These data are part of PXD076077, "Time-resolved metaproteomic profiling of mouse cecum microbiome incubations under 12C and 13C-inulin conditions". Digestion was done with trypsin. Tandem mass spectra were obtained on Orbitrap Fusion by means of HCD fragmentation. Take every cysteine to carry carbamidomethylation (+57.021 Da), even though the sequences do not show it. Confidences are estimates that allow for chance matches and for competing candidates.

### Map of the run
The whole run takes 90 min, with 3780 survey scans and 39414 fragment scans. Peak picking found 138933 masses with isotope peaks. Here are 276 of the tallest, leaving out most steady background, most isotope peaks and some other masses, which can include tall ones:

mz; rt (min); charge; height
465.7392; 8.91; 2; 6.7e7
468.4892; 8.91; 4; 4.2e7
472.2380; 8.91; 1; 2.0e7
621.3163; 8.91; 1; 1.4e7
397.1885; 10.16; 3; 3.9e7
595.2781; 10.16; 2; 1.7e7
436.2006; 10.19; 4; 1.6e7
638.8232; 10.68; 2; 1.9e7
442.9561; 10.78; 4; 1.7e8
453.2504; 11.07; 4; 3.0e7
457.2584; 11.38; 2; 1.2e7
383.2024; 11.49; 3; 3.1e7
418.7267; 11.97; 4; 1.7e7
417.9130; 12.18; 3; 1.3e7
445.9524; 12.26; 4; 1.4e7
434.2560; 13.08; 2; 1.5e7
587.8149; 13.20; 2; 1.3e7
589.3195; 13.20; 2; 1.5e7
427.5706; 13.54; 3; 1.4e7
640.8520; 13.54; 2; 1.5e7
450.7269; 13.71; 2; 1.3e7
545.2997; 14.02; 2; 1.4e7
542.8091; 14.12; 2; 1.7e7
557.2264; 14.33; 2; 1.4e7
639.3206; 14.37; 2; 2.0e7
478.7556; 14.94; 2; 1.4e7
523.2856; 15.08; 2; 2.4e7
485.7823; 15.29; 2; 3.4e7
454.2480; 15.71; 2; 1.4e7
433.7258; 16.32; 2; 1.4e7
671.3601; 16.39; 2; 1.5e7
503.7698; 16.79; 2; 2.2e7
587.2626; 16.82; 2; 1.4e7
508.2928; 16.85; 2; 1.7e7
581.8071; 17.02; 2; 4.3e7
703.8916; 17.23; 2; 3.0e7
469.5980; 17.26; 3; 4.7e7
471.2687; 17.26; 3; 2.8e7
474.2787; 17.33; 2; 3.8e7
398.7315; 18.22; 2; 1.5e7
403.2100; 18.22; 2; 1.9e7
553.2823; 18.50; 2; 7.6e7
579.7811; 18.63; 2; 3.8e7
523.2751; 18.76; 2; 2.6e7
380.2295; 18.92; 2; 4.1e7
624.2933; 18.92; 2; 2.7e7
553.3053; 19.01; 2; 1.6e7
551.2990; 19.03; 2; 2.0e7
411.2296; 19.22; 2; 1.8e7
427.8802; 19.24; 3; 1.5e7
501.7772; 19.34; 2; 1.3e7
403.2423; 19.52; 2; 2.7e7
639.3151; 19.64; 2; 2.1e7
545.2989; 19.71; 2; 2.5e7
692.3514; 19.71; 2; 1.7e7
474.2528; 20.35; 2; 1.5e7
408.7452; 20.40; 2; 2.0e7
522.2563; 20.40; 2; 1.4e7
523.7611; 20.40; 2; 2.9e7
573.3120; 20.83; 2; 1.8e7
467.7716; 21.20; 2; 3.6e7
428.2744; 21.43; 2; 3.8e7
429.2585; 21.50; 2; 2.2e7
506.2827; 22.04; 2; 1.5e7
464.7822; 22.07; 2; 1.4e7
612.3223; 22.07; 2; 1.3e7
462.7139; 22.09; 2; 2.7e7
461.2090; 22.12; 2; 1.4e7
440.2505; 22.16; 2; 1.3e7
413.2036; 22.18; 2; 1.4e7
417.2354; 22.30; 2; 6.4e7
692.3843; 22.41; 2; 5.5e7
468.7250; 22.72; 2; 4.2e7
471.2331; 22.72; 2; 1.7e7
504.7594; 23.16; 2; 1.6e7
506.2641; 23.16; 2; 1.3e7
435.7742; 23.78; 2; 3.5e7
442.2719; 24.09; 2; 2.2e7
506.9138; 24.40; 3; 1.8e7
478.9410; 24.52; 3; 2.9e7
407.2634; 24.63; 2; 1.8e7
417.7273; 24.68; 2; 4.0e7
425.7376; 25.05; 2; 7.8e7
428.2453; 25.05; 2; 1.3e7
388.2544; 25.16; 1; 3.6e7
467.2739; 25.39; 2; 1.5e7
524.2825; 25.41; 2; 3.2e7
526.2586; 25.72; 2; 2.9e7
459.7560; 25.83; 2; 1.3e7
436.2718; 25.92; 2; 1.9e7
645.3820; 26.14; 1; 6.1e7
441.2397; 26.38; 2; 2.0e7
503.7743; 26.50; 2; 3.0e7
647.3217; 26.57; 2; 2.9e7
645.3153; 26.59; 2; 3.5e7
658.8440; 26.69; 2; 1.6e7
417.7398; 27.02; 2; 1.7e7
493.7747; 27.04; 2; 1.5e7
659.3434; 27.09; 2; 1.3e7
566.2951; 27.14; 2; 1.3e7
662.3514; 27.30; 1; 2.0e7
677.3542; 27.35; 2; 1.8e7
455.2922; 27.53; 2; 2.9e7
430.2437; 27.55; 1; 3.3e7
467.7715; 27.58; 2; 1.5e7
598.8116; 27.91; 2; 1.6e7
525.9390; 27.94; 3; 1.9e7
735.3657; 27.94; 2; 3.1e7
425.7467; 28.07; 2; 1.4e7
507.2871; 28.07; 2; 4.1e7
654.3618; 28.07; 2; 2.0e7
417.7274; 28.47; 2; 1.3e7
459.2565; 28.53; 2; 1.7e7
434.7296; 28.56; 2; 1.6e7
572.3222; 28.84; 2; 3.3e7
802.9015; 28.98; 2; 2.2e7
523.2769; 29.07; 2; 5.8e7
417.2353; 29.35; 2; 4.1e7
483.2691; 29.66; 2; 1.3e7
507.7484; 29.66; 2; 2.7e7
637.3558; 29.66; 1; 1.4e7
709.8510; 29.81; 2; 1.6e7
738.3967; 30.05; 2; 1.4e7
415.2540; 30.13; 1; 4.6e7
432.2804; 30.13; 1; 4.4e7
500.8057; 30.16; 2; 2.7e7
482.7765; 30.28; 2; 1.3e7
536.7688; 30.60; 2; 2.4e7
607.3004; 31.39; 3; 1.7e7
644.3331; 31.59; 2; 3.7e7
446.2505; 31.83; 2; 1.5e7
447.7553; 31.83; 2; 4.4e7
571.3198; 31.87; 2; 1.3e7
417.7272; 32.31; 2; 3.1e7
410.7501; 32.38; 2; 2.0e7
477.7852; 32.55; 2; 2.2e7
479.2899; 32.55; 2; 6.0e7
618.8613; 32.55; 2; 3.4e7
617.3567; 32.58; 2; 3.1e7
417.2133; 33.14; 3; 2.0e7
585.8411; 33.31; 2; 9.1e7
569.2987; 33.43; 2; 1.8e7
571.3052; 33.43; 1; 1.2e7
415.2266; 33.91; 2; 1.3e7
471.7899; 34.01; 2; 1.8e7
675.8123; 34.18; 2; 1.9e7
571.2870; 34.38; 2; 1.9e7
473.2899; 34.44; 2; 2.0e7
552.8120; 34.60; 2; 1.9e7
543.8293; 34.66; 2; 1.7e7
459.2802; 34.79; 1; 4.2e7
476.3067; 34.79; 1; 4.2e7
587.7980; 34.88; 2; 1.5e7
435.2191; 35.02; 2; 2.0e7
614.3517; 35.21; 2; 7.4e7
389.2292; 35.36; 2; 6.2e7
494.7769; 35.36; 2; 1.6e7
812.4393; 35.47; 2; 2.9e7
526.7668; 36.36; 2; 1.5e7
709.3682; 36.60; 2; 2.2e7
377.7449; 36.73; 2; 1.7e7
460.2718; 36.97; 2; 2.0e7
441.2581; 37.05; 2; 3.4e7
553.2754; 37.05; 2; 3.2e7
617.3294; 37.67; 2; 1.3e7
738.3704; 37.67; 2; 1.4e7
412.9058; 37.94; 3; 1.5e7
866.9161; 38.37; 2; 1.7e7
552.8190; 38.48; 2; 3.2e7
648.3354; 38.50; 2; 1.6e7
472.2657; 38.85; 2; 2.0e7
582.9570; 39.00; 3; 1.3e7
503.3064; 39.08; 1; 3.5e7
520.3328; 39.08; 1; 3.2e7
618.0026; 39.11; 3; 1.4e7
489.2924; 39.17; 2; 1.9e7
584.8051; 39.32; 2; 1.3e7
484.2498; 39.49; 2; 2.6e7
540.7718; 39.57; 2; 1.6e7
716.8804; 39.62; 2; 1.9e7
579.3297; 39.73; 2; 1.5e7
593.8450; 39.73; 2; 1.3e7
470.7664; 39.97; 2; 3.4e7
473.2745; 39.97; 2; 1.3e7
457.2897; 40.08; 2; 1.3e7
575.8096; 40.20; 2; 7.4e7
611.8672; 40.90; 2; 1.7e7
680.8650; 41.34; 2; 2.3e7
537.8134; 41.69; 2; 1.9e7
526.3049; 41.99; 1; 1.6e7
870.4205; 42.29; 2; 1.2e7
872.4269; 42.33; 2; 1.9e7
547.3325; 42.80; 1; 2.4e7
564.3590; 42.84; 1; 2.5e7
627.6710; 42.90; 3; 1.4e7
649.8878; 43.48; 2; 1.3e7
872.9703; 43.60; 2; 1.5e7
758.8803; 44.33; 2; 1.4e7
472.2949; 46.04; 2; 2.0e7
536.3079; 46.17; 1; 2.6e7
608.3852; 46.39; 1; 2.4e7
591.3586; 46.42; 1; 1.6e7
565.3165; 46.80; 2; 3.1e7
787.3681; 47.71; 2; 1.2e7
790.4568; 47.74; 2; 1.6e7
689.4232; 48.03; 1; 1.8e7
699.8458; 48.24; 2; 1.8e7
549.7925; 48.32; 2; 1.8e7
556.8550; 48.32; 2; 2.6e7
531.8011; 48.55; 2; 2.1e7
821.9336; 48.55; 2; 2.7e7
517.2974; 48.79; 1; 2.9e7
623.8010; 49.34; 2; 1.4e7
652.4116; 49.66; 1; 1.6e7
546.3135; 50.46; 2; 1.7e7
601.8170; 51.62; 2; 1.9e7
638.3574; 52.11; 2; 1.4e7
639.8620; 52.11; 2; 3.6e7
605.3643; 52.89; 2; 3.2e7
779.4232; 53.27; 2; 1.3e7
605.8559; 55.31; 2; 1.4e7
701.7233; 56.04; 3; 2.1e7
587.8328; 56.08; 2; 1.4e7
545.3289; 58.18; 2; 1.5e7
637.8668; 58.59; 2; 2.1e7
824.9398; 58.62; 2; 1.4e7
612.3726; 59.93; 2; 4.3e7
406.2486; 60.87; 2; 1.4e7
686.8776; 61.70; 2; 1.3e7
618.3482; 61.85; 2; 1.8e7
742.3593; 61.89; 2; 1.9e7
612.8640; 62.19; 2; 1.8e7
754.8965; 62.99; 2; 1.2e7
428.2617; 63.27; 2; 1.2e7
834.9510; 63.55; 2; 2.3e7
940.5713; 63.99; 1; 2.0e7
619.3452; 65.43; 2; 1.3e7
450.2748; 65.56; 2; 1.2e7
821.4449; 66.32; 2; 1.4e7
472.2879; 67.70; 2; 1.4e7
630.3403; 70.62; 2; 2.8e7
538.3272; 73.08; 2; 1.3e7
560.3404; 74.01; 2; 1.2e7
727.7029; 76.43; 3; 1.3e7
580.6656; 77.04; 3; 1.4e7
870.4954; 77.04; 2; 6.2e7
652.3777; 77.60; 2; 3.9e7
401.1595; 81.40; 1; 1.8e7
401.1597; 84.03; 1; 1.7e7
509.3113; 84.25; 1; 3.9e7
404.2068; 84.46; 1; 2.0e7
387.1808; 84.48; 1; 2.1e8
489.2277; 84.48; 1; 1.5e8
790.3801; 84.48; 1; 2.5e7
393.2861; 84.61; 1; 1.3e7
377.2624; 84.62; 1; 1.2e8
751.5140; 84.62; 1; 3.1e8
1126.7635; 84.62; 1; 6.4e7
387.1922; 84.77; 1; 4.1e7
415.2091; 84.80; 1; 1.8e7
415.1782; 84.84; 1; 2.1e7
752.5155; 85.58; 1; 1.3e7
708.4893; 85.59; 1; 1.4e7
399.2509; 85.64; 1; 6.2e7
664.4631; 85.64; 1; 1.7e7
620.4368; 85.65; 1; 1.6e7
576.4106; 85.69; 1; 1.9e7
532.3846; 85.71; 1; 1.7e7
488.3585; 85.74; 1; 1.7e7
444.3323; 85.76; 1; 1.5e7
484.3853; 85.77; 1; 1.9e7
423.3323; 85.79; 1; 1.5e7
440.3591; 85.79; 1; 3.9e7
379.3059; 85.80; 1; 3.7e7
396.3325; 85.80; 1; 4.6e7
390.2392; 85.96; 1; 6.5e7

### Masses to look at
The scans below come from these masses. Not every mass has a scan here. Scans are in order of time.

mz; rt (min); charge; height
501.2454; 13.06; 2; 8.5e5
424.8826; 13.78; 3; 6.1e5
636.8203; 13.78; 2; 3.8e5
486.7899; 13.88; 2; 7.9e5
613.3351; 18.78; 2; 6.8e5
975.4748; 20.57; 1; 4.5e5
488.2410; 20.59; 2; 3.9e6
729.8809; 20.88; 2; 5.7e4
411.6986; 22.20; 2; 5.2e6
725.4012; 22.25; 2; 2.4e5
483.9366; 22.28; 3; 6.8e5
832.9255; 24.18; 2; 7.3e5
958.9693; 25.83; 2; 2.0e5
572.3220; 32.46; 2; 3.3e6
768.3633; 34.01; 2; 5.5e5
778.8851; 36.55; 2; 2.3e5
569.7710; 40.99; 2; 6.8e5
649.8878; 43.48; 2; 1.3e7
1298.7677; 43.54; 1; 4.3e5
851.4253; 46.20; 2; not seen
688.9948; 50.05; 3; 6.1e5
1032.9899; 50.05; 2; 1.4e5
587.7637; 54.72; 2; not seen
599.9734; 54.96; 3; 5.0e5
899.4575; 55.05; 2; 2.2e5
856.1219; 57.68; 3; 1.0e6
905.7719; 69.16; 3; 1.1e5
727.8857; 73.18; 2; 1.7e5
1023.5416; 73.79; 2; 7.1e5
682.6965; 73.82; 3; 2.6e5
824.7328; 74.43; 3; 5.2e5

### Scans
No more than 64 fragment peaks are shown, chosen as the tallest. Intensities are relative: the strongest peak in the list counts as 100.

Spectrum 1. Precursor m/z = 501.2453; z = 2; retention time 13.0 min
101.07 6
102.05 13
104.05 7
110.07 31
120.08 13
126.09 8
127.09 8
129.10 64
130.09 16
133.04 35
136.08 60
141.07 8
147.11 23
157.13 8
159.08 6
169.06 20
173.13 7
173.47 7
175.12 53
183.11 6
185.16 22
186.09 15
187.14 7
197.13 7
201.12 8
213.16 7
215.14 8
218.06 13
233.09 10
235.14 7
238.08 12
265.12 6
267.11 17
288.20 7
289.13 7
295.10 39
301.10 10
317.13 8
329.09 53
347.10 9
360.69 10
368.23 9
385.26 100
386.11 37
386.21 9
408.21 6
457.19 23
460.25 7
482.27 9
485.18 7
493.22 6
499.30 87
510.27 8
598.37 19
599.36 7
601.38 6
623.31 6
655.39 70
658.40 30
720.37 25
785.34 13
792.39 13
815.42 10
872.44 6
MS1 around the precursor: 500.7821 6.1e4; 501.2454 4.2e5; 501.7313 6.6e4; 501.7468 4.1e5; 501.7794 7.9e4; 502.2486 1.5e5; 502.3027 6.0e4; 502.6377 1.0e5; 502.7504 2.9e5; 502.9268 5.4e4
Peptide matches:
  EGCGVNPLR (confidence 99%)
Peak annotations: y(1) 175.12, y(2) 288.20, y(3) 385.26, y(4) 499.30, y(5) 598.37, y(6) 655.39, y(7) 815.42, y(7)^2 408.21, y(8) 872.44, b(3) 347.10, y(3)-NH3 368.23, y(4)-NH3 482.27, b(2)-H2O 169.06, b(3)-H2O 329.09, b(4)-H2O 386.11, b(5)-H2O 485.18, a(1) 102.05, a(2) 159.08, internal-GC 218.06, internal-CGV 317.13, imm C(cam) 133.04

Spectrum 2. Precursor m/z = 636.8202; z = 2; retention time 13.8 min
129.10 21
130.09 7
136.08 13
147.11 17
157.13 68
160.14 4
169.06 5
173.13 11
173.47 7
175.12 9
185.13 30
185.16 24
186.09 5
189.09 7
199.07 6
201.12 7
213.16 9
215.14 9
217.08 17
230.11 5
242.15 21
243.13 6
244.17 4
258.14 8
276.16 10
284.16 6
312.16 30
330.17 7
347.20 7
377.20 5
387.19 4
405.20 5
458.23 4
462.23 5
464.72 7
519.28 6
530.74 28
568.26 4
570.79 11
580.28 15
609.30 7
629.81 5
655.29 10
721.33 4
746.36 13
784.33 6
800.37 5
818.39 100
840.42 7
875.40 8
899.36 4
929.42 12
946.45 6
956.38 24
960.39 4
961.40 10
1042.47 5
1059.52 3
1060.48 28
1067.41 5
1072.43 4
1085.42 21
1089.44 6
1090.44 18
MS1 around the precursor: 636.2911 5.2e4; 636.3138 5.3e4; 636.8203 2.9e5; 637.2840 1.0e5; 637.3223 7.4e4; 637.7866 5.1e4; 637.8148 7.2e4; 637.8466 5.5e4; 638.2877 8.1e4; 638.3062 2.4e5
Peptide matches:
  IVGQEHFDTAR (confidence 99%)
Peak annotations: y(1) 175.12, y(3) 347.20, y(4) 462.23, y(5) 609.30, y(6) 746.36, y(7) 875.40, y(9) 1060.48, y(9)^2 530.74, y(10)^2 580.28, b(2) 213.16, y(9)-H2O 1042.47, a(2) 185.16
Probable co-eluting peptide: ALEGDESYEEK, charge 2, m/z 635.28; its peaks: y(1) 147.11, b(2) 185.13, y(2) 276.16, y(3) 405.20, y(4) 568.26, y(5) 655.29, y(6) 784.33, y(7) 899.36, y(8) 956.38, y(9) 1085.42

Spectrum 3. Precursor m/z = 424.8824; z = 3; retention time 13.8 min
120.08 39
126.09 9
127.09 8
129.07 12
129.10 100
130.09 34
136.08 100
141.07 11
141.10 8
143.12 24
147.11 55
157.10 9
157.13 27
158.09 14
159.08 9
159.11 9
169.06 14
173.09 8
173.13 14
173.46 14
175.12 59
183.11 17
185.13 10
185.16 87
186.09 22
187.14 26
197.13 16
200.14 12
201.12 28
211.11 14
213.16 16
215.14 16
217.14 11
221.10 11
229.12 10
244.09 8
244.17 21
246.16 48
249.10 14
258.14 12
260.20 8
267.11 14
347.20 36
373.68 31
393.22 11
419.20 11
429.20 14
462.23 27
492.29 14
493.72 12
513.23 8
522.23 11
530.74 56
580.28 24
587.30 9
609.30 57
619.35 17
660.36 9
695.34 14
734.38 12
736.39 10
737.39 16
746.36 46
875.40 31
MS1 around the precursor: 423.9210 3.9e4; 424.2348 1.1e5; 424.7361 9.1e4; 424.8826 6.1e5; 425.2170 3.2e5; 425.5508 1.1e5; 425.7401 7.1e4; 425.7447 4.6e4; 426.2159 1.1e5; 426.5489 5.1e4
Same neutral mass as scan 2, at another charge and at about the same time. The peaks in common include that scan's y(1), y(3), y(4), y(5), y(6), y(7), y(9)^2 and y(10)^2.
Peptide matches:
  IVGQEHFDTAR (confidence 99%)
Peak annotations: y(1) 175.12, y(2) 246.16, y(3) 347.20, y(4) 462.23, y(5) 609.30, y(6) 746.36, y(6)^2 373.68, y(7) 875.40, y(9)^2 530.74, y(10)^2 580.28, b(2) 213.16, y(1)-NH3 158.09, y(7)-H2O^2 429.20, y(8)-NH3^2 493.72, y(9)-NH3^2 522.23, a(2) 185.16, p-NH3^3 419.20, internal-VG-CO 129.10, internal-VG 157.10, internal-TA 173.09, internal-GQ 186.09, internal-EH-H2O 249.10, internal-EH 267.11, imm F 120.08

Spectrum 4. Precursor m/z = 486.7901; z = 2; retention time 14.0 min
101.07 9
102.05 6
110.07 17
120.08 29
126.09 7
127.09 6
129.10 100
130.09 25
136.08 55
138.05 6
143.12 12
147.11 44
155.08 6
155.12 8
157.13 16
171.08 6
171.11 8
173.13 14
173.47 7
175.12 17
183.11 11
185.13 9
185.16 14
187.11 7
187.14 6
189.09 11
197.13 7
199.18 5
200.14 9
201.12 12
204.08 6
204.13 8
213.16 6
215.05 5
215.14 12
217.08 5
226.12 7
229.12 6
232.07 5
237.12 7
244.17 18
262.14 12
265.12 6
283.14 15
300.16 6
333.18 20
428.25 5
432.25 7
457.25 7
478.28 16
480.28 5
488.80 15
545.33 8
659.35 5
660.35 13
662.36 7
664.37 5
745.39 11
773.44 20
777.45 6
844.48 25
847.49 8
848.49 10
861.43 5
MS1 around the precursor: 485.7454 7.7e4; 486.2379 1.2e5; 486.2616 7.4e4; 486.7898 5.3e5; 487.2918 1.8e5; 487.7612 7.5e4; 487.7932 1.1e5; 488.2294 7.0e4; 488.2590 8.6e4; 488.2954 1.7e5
Peptide matches:
  KAIDLVADK (confidence 99%)
Peak annotations: y(1) 147.11, y(2) 262.14, y(3) 333.18, y(4) 432.25, y(5) 545.33, y(6) 660.35, y(7) 773.44, y(8) 844.48, b(2) 200.14, b(4) 428.25, y(1)-H2O 129.10, y(1)-NH3 130.09, b(2)-NH3 183.11, p-NH3^2 478.28, internal-AID 300.16

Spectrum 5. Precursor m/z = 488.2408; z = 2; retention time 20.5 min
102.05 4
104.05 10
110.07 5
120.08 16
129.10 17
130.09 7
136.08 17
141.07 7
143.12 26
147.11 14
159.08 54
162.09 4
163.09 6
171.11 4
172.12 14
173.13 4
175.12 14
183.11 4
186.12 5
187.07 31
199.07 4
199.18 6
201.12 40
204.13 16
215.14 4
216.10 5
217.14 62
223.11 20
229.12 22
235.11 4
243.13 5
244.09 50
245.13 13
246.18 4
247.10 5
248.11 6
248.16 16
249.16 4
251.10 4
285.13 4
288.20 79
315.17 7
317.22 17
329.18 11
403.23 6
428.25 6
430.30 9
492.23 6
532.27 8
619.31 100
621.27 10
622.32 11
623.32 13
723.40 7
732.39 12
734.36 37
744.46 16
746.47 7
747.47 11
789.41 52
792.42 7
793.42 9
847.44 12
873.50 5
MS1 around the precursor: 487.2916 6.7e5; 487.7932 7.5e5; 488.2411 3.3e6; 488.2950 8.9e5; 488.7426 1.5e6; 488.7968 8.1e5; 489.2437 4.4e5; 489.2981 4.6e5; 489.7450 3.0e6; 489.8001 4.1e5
Peptide matches:
  DAGISEDIR (confidence 99%)
Peak annotations: y(1) 175.12, y(2) 288.20, y(3) 403.23, y(4) 532.27, y(5) 619.31, y(6) 732.39, y(7) 789.41, b(2) 187.07, b(3) 244.09, a(2) 159.08, a(3) 216.10, internal-GI-CO 143.12, internal-GI 171.11, internal-IS-CO 173.13, internal-IS-H2O 183.11, internal-IS 201.12, internal-DI 229.12, internal-AGIS 329.18, imm E 102.05

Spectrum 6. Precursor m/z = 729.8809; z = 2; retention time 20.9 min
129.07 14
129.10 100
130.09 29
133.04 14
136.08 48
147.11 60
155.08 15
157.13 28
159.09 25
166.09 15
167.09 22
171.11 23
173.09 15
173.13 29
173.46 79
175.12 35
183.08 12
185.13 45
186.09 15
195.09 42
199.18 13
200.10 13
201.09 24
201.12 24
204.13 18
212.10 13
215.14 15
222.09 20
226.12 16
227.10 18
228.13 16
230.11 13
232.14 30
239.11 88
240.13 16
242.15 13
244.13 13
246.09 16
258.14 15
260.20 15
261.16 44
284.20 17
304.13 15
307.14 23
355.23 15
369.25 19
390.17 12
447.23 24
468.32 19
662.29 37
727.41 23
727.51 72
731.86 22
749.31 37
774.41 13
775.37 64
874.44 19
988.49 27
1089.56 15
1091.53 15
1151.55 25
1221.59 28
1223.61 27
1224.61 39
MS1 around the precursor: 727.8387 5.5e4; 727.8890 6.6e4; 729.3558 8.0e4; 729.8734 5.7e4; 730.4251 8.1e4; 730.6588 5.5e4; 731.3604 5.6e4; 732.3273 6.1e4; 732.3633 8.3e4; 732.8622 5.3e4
Peptide matches:
  IAANTDVQALNSNK (confidence 90%)
Peak annotations: y(1) 147.11, y(2) 261.16, y(7) 774.41, y(10) 1089.56, b(2) 185.13, y(1)-H2O 129.10, y(1)-NH3 130.09, y(2)-NH3 244.13, a(2) 157.13

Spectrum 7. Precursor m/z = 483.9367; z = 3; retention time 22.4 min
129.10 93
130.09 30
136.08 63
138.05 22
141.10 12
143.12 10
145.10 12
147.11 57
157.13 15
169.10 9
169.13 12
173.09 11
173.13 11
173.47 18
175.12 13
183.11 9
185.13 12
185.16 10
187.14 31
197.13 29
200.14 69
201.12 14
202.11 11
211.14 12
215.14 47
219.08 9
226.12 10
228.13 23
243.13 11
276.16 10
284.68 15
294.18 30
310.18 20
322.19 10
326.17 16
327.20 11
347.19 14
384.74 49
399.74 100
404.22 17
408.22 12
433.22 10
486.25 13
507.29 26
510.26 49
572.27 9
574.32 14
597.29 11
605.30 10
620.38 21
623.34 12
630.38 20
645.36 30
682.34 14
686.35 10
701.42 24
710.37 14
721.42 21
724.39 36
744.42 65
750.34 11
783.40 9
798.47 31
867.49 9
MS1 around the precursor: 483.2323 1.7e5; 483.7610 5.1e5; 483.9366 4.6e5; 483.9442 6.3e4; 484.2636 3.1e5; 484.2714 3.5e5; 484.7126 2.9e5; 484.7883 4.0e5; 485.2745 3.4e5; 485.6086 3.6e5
Peptide matches:
  KLEDDKTIVNFK (confidence 90%)
Peak annotations: y(1) 147.11, y(2) 294.18, y(3) 408.22, y(4) 507.29, y(5) 620.38, y(6) 721.42, b(4) 486.25, y(1)-H2O 129.10, y(1)-NH3 130.09

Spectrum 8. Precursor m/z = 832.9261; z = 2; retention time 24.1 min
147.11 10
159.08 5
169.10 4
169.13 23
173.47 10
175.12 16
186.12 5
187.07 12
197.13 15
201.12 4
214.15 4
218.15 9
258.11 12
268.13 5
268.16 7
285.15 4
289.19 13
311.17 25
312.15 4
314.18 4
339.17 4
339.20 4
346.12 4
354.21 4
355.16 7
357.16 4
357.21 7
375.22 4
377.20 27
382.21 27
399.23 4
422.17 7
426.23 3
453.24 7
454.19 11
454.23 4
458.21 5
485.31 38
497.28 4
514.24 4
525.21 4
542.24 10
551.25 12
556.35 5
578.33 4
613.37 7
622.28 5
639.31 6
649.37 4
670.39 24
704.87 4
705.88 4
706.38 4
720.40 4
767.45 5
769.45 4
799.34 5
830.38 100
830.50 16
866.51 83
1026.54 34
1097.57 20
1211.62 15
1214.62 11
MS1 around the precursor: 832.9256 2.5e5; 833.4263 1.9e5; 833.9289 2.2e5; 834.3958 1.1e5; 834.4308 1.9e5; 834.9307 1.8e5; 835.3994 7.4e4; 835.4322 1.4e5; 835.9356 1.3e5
Peptide matches:
  GEAPVNACPVGGAPVAAK (confidence 99%)
Peak annotations: y(1) 147.11, y(2) 218.15, y(3) 289.19, y(5) 485.31, y(6) 556.35, y(7) 613.37, y(8) 670.39, y(9) 769.45, y(10) 866.51, y(11) 1026.54, y(12) 1097.57, y(13) 1211.62, b(2) 187.07, b(3) 258.11, b(4) 355.16, b(5) 454.23, b(7) 639.31, b(8) 799.34, y(2)-NH3 201.12, b(6)-NH3 551.25, b(7)-NH3 622.28, a(2) 159.08, a(5) 426.23, internal-AP 169.10, internal-PV-CO 169.13, internal-PV 197.13, internal-APV 268.16, internal-VNA 285.15, internal-PVN 311.17, internal-APVA 339.20, internal-NAC 346.12, internal-CPV 357.16, internal-APVN 382.21, internal-PVNAC 542.24

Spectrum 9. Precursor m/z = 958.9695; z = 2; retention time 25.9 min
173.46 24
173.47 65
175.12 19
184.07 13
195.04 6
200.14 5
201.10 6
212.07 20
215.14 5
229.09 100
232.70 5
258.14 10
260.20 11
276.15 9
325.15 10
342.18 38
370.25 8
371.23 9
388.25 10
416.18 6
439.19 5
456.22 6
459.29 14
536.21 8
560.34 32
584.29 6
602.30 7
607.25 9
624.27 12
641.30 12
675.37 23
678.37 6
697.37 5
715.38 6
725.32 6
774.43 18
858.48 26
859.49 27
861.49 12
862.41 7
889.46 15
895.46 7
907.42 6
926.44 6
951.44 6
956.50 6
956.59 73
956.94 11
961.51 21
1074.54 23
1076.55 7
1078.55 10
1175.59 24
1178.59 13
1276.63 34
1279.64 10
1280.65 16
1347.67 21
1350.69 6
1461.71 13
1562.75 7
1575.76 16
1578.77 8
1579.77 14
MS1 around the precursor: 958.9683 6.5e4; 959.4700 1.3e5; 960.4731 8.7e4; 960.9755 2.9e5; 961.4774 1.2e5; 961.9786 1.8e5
Peptide matches:
  NNINNATTNADVDTAQIK (confidence 99%)
Peak annotations: y(2) 260.20, y(3) 388.25, y(4) 459.29, y(5) 560.34, y(6) 675.37, y(7) 774.43, y(8) 889.46, y(10) 1074.54, y(11) 1175.59, y(12) 1276.63, y(13) 1347.67, y(14) 1461.71, y(15) 1575.76, b(2) 229.09, b(3) 342.18, b(4) 456.22, b(6) 641.30, y(3)-H2O 370.25, y(3)-NH3 371.23, b(2)-NH3 212.07, b(3)-NH3 325.15, b(4)-NH3 439.19, b(6)-NH3 624.27, b(7)-NH3 725.32, a(2) 201.10, internal-DTAQ 416.18

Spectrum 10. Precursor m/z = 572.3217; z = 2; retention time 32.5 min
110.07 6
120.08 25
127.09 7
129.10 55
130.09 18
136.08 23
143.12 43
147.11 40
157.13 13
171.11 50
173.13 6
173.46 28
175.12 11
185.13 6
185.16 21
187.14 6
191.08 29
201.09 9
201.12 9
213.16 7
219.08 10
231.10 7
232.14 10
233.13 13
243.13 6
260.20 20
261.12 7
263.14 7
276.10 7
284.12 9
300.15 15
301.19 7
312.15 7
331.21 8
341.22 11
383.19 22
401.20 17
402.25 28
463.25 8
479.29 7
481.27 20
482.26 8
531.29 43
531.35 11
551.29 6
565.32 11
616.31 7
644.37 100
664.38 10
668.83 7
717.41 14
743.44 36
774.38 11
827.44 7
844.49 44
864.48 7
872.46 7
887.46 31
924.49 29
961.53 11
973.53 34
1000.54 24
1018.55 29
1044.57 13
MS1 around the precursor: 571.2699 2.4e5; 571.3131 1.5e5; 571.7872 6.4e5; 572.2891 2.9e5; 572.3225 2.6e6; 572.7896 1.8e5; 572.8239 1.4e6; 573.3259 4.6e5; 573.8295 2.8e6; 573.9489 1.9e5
Peptide matches:
  VAETVIEAVGR (confidence 99%)
Peak annotations: y(1) 175.12, y(2) 232.14, y(3) 331.21, y(4) 402.25, y(5) 531.29, y(6) 644.37, y(7) 743.44, y(8) 844.49, y(9) 973.53, y(10) 1044.57, b(2) 171.11, b(3) 300.15, b(4) 401.20, b(4)-H2O 383.19, b(5)-H2O 482.26, a(2) 143.12, internal-TV-CO 173.13, internal-VI-CO 185.16, internal-AE 201.09, internal-TV 201.12, internal-VI 213.16, internal-ET 231.10, internal-IE 243.13

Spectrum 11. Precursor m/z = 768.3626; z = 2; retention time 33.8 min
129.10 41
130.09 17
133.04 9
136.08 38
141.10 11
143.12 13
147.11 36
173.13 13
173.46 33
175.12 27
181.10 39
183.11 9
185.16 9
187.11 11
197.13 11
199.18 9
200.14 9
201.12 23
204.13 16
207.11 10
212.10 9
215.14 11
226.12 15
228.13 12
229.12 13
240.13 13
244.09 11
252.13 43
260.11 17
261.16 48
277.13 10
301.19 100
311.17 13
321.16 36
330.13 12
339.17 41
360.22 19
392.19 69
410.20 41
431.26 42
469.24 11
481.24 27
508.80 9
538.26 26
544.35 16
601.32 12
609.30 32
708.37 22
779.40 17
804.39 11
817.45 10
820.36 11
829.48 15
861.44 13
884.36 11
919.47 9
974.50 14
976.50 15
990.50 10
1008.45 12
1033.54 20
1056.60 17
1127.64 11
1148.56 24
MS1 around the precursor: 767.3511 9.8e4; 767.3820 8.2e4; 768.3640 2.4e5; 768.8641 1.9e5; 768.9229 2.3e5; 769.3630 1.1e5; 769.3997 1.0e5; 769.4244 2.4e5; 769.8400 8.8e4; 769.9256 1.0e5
Peptide matches:
  AGMQDSECIIAVNK (confidence 99%)
Peak annotations: y(1) 147.11, y(2) 261.16, y(3) 360.22, y(4) 431.26, y(5) 544.35, y(7) 817.45, y(9) 1033.54, y(10) 1148.56, b(3) 260.11, y(1)-H2O 129.10, y(1)-NH3 130.09, imm C(cam) 133.04

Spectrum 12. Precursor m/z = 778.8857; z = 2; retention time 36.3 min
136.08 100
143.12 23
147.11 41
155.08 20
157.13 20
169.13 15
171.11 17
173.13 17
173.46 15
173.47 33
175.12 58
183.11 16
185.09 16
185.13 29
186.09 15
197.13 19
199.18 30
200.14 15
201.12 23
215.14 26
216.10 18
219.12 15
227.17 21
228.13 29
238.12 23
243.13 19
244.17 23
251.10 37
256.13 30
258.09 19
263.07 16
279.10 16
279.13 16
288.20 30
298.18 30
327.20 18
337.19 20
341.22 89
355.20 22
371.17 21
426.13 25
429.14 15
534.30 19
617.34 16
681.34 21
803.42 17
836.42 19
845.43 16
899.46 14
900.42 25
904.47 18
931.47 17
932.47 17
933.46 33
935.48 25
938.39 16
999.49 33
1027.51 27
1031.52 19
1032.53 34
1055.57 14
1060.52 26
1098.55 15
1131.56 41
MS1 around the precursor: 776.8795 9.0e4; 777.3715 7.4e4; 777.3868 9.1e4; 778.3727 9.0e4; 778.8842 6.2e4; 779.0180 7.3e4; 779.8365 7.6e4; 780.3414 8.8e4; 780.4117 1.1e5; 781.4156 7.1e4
Peptide matches:
  NPNDAIQTVQWNR selected as M+1 (confidence 45%)
Peak annotations: y(1) 175.12, y(6) 803.42, y(7) 931.47, y(9)-NH3 1098.55, y(7) 13C 932.47

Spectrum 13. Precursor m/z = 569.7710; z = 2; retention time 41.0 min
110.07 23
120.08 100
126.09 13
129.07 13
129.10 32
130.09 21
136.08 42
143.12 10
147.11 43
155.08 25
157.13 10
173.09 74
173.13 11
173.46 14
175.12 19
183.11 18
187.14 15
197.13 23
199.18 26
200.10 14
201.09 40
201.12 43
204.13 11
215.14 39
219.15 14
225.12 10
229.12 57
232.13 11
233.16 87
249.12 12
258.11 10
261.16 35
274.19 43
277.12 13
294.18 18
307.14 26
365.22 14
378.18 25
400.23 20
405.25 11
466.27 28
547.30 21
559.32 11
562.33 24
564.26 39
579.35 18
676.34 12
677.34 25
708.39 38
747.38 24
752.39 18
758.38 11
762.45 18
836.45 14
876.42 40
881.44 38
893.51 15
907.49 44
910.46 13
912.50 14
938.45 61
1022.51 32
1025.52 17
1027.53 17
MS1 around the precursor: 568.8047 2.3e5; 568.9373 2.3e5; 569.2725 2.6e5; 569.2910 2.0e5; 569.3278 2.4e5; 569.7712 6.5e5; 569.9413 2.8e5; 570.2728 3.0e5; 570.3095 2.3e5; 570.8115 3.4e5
Peptide matches:
  AEGGFIWACK (confidence 99%)
Peak annotations: y(1) 147.11, y(2) 307.14, y(3) 378.18, y(4) 564.26, y(5) 677.34, y(7) 881.44, y(8) 938.45, b(2) 201.09, b(3) 258.11, y(1)-H2O 129.10, y(1)-NH3 130.09, a(2) 173.09, imm F 120.08
Probable co-eluting peptide: IDAQEITAFK, charge 2, m/z 568.30; its peaks: b(2) 229.12, y(2) 294.18, y(3) 365.22, y(4) 466.27, y(5) 579.35, y(6) 708.39, y(7) 836.45, y(8) 907.49, y(9) 1022.51

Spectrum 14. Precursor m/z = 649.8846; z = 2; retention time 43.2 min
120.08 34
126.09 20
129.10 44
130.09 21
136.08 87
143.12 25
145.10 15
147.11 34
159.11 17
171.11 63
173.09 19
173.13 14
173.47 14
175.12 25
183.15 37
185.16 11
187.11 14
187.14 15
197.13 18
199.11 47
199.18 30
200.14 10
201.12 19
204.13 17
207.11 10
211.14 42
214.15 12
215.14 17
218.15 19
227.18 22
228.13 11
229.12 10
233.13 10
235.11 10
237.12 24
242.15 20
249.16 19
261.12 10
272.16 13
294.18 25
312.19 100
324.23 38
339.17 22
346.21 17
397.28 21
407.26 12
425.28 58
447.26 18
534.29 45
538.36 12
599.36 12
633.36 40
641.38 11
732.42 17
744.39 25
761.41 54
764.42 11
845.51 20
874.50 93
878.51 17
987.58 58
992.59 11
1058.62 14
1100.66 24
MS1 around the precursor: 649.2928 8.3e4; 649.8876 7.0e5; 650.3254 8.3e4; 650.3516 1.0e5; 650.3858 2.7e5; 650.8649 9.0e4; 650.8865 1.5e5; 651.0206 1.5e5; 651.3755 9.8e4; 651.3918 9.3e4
Peptide matches:
  TPLLIQVSTGAAK (confidence 99%)
Peak annotations: y(1) 147.11, y(2) 218.15, y(4) 346.21, y(5) 447.26, y(6) 534.29, y(7) 633.36, y(8) 761.41, y(9) 874.50, y(10) 987.58, y(11) 1100.66, y(12)^2 599.36, b(2) 199.11, b(3) 312.19, b(4) 425.28, b(5) 538.36, y(1)-H2O 129.10, y(1)-NH3 130.09, y(2)-H2O 200.14, y(2)-NH3 201.12, y(3)-NH3 272.16, y(8)-NH3 744.39, b(3)-H2O 294.18, b(4)-H2O 407.26, a(2) 171.11, a(4) 397.28, internal-VS-CO 159.11, internal-PL-CO 183.15, internal-VS 187.11, internal-LL-CO 199.18, internal-PL 211.14, internal-IQ-CO 214.15, internal-LL 227.18, internal-QV 228.13, internal-IQ 242.15, internal-PLL 324.23

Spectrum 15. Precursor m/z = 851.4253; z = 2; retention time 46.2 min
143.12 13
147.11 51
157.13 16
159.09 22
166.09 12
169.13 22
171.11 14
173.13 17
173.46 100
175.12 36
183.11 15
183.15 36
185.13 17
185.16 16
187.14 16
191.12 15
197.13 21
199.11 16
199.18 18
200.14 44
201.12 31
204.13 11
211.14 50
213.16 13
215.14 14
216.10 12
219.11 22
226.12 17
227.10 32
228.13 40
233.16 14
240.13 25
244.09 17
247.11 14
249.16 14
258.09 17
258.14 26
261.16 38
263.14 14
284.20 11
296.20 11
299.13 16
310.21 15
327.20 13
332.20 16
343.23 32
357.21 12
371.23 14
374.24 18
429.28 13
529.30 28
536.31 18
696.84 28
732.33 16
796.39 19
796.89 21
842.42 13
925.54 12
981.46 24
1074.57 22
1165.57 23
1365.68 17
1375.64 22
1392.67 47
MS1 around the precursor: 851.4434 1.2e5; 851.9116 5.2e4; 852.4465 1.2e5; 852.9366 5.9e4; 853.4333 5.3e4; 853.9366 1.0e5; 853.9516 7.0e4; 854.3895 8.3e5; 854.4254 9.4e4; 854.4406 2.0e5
Peptide matches:
  NLVGAETATLHGFEDK (confidence 90%)
Peak annotations: y(1) 147.11, y(6) 732.33, y(13) 1375.64, b(2) 228.13, b(3) 327.20, a(2) 200.14, p-H2O^2 842.42

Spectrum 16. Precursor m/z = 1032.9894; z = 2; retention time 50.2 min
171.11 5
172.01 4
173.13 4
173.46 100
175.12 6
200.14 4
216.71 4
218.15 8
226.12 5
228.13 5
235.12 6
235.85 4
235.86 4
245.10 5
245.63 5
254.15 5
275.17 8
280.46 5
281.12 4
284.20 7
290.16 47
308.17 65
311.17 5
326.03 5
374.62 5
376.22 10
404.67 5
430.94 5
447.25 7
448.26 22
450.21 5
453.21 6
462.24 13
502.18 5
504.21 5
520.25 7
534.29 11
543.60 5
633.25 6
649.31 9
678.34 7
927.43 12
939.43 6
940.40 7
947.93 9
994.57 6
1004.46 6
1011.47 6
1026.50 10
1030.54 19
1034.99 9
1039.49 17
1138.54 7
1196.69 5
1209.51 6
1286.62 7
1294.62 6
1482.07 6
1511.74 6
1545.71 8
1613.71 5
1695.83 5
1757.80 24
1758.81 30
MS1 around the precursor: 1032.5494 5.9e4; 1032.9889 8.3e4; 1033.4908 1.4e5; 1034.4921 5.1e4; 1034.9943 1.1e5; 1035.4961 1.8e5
Peptide matches:
  GIHPDYQEVVFMDSATGAK (confidence 99%)
Peak annotations: y(2) 218.15, y(3) 275.17, y(4) 376.22, y(5) 447.25, y(6) 534.29, y(7) 649.31, y(9) 927.43, y(10) 1026.50, y(14) 1545.71, y(16) 1757.80, y(17)^2 947.93, b(2) 171.11, b(3) 308.17, b(5) 520.25, b(8) 940.40, b(9) 1039.49, b(10) 1138.54, y(2)-H2O 200.14, y(17)-NH3^2 939.43, b(3)-H2O 290.16, internal-HP 235.12, internal-PDYQ 504.21, internal-PDYQE 633.25, y(16) 13C 1758.81

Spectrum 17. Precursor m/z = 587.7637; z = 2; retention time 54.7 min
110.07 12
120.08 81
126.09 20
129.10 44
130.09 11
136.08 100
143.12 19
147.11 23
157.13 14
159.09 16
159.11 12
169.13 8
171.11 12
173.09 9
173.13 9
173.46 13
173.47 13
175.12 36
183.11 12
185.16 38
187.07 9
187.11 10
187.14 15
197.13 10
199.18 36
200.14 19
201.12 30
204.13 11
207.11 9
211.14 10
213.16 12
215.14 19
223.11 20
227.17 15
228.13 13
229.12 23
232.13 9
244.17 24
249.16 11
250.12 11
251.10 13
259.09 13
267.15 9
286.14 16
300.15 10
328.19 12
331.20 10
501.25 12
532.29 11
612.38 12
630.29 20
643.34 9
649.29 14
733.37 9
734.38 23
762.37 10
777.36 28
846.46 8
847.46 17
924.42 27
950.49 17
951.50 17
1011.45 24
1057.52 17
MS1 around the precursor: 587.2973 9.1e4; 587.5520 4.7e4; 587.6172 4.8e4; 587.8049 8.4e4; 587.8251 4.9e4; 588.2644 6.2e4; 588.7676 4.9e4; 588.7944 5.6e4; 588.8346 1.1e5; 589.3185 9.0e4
Peptide matches:
  YSFFEYYR (confidence 99%)
Peak annotations: y(1) 175.12, y(3) 501.25, y(4) 630.29, y(5) 777.36, y(6) 924.42, y(7) 1011.45, b(2) 251.10, a(2) 223.11, imm F 120.08, imm Y 136.08

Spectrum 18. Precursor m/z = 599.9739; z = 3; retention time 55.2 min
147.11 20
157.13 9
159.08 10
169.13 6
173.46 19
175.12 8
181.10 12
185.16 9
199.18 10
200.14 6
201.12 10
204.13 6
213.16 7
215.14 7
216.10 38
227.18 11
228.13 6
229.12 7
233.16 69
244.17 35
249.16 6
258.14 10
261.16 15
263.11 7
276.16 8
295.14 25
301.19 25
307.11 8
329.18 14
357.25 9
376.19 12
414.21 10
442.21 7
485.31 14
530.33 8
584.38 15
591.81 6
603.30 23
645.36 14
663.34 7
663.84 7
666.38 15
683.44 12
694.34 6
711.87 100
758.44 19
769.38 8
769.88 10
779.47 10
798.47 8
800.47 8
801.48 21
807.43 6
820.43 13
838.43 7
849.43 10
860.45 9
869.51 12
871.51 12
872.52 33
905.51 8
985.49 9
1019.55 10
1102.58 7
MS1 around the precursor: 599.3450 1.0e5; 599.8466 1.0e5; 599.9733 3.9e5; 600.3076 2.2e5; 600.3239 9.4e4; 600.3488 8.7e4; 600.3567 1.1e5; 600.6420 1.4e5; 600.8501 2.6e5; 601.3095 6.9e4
Peptide matches:
  FLDPPLHEFVPTEEK (confidence 99%)
Peak annotations: y(1) 147.11, y(2) 276.16, y(5) 603.30, y(7) 849.43, y(11)^2 663.34, y(12)^2 711.87, y(13)^2 769.38, b(2) 261.16, b(3) 376.19, b(7) 820.43, y(2)-H2O 258.14, a(2) 233.16, y(11)^2 13C 663.84, y(13)^2 13C 769.88

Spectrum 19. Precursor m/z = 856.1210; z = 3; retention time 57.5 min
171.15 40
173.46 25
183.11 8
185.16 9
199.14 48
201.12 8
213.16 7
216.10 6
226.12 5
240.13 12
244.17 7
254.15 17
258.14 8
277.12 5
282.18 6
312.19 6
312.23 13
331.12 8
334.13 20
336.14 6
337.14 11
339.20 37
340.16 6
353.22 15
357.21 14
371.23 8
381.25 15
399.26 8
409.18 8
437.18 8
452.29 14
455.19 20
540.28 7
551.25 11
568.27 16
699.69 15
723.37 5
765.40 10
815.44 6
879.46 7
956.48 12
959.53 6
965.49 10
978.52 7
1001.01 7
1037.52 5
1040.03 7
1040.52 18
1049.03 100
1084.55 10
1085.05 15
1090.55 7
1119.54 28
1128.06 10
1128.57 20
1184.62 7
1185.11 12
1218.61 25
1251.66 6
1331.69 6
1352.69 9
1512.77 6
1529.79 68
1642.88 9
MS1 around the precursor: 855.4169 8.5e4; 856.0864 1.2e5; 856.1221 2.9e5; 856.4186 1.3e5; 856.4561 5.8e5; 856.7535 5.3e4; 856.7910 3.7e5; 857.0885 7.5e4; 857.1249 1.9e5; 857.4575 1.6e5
Peptide matches: none found

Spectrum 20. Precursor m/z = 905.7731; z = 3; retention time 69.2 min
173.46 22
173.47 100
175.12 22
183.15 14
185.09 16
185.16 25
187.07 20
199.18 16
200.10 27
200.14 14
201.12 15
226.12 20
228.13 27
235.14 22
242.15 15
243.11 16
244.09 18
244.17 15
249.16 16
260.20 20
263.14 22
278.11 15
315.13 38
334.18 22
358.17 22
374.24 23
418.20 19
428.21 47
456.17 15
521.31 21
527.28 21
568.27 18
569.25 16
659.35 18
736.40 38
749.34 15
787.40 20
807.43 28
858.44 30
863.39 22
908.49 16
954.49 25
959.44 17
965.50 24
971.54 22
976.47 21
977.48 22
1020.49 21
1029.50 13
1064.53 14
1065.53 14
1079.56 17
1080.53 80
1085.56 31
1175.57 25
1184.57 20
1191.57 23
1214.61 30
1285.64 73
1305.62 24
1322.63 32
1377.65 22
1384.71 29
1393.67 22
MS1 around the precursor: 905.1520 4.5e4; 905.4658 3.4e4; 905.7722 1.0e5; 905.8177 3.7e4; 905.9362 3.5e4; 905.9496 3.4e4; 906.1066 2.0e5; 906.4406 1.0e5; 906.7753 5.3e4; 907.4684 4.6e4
Peptide matches:
  LGAGDLYPLFACMLTARSWDSVN[+0.9840]R selected as M+1 (confidence 40%)
Peak annotations: y(1) 175.12, y(8) 1020.49, b(3) 242.15, b(6) 527.28, b(8) 787.40

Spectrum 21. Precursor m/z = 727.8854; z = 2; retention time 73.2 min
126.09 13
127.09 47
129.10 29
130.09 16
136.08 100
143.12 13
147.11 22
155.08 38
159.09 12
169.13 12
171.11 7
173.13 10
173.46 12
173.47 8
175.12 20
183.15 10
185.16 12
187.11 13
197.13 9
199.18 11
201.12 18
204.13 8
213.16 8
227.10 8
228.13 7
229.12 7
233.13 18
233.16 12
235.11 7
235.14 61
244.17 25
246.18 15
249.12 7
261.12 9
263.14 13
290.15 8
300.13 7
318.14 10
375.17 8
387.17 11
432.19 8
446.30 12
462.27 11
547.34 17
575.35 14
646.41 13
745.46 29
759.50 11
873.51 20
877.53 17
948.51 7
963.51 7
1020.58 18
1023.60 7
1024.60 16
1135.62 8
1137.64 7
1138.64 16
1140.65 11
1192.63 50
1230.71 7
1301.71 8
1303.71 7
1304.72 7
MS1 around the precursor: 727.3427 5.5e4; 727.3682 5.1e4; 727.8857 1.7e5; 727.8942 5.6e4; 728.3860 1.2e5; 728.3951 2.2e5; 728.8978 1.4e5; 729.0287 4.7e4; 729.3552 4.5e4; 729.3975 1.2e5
Peptide matches:
  YVGDFQGLLSSIR (confidence 99%)
Peak annotations: y(1) 175.12, y(4) 462.27, y(5) 575.35, y(7) 745.46, y(8) 873.51, y(9) 1020.58, y(10) 1135.62, y(11) 1192.63, b(2) 263.14, a(2) 235.14, imm Y 136.08

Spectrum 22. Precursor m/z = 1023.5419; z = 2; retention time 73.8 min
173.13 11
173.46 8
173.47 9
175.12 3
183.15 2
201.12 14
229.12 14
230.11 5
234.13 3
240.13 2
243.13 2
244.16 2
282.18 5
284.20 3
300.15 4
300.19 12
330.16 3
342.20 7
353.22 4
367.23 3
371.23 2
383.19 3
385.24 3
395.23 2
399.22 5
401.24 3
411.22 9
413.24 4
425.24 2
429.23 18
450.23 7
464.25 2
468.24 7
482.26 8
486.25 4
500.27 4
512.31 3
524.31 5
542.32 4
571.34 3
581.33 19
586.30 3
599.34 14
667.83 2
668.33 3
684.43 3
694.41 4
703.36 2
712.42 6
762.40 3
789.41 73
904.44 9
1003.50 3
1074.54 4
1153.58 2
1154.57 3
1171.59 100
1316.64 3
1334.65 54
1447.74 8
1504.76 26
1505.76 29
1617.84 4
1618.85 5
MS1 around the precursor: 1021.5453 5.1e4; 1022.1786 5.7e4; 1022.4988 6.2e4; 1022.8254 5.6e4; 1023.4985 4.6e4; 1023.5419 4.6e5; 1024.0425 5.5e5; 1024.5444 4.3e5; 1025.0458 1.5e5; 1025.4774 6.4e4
Peptide matches:
  SIVELGIYPAVDPLESTSR (confidence 99%)
Peak annotations: y(1) 175.12, y(4) 450.23, y(7) 789.41, y(8) 904.44, y(9) 1003.50, y(10) 1074.54, y(11) 1171.59, y(11)^2 586.30, y(12) 1334.65, y(12)^2 667.83, y(13) 1447.74, y(14) 1504.76, y(15) 1617.84, b(2) 201.12, b(3) 300.19, b(4) 429.23, b(5) 542.32, b(6) 599.34, b(7) 712.42, y(11)-H2O 1153.58, y(11)-NH3 1154.57, y(12)-H2O 1316.64, b(3)-H2O 282.18, b(4)-H2O 411.22, b(5)-H2O 524.31, b(6)-H2O 581.33, b(7)-H2O 694.41, a(2) 173.13, a(4) 401.24, a(6) 571.34, a(7) 684.43, internal-VE 229.12, internal-EL 243.13, internal-LGI 284.20, internal-ELG 300.15, internal-LES 330.16, internal-IVE 342.20, internal-PAVD 383.19, internal-VELG 399.22, internal-ELGI 413.24, internal-VDPL 425.24, y(12)^2 13C 668.33, y(14) 13C 1505.76, y(15) 13C 1618.85

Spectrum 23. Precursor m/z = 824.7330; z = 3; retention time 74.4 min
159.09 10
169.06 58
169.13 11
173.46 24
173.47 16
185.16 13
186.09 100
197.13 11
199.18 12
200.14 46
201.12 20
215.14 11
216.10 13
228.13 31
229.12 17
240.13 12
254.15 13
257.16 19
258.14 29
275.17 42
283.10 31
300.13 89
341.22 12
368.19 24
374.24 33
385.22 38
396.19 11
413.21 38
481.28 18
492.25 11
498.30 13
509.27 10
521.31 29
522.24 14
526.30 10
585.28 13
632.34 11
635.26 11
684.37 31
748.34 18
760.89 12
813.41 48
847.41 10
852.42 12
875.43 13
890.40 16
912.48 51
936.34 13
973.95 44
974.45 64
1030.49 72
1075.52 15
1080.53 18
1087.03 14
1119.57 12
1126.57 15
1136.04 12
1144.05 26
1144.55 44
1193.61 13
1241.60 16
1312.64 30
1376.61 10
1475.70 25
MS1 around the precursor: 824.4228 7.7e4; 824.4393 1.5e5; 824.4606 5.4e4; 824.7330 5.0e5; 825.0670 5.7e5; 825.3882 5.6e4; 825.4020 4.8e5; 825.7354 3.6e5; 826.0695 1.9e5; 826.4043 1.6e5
Peptide matches:
  GQNILGYNHYADDVVEYFVQK (confidence 99%)
Peak annotations: y(2) 275.17, y(3) 374.24, y(4) 521.31, y(5) 684.37, y(6) 813.41, y(7) 912.48, y(9) 1126.57, y(10) 1241.60, y(11) 1312.64, y(12) 1475.70, y(16)^2 973.95, y(17)^2 1030.49, y(18)^2 1087.03, y(19)^2 1144.05, b(2) 186.09, b(3) 300.13, b(4) 413.21, b(5) 526.30, y(2)-H2O 257.16, y(2)-NH3 258.14, b(2)-NH3 169.06, b(3)-NH3 283.10, b(4)-NH3 396.19, b(5)-NH3 509.27, a(4) 385.22, a(5) 498.30, internal-NI-CO 200.14, internal-VE-CO 201.12, internal-NI 228.13, internal-VE 229.12, internal-NIL 341.22, y(16)^2 13C 974.45, y(19)^2 13C 1144.55

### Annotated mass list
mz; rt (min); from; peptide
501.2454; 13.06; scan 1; EGCGVNPLR
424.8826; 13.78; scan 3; IVGQEHFDTAR
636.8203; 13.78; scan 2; IVGQEHFDTAR
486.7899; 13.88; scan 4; KAIDLVADK
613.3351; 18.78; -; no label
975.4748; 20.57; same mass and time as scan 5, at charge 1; DAGISEDIR
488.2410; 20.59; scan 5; DAGISEDIR
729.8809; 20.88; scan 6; IAANTDVQALNSNK
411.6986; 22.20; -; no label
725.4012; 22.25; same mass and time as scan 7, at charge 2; KLEDDKTIVNFK
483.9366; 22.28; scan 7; KLEDDKTIVNFK
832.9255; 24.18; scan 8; GEAPVNACPVGGAPVAAK
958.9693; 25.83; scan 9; NNINNATTNADVDTAQIK
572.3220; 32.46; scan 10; VAETVIEAVGR
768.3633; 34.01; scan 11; AGMQDSECIIAVNK
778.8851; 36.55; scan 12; NPNDAIQTVQWNR selected as M+1 (only a guess)
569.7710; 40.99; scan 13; AEGGFIWACK
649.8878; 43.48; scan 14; TPLLIQVSTGAAK
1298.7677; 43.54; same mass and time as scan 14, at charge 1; TPLLIQVSTGAAK
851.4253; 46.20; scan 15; NLVGAETATLHGFEDK
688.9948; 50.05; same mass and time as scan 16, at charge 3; GIHPDYQEVVFMDSATGAK
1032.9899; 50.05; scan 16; GIHPDYQEVVFMDSATGAK
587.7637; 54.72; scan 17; YSFFEYYR
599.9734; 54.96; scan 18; FLDPPLHEFVPTEEK
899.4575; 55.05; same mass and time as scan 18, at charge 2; FLDPPLHEFVPTEEK
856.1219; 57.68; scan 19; no label
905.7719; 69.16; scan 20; LGAGDLYPLFACMLTARSWDSVN[+0.9840]R selected as M+1 (only a guess)
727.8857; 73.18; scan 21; YVGDFQGLLSSIR
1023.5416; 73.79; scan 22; SIVELGIYPAVDPLESTSR
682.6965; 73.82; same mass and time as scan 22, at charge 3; SIVELGIYPAVDPLESTSR
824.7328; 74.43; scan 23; GQNILGYNHYADDVVEYFVQK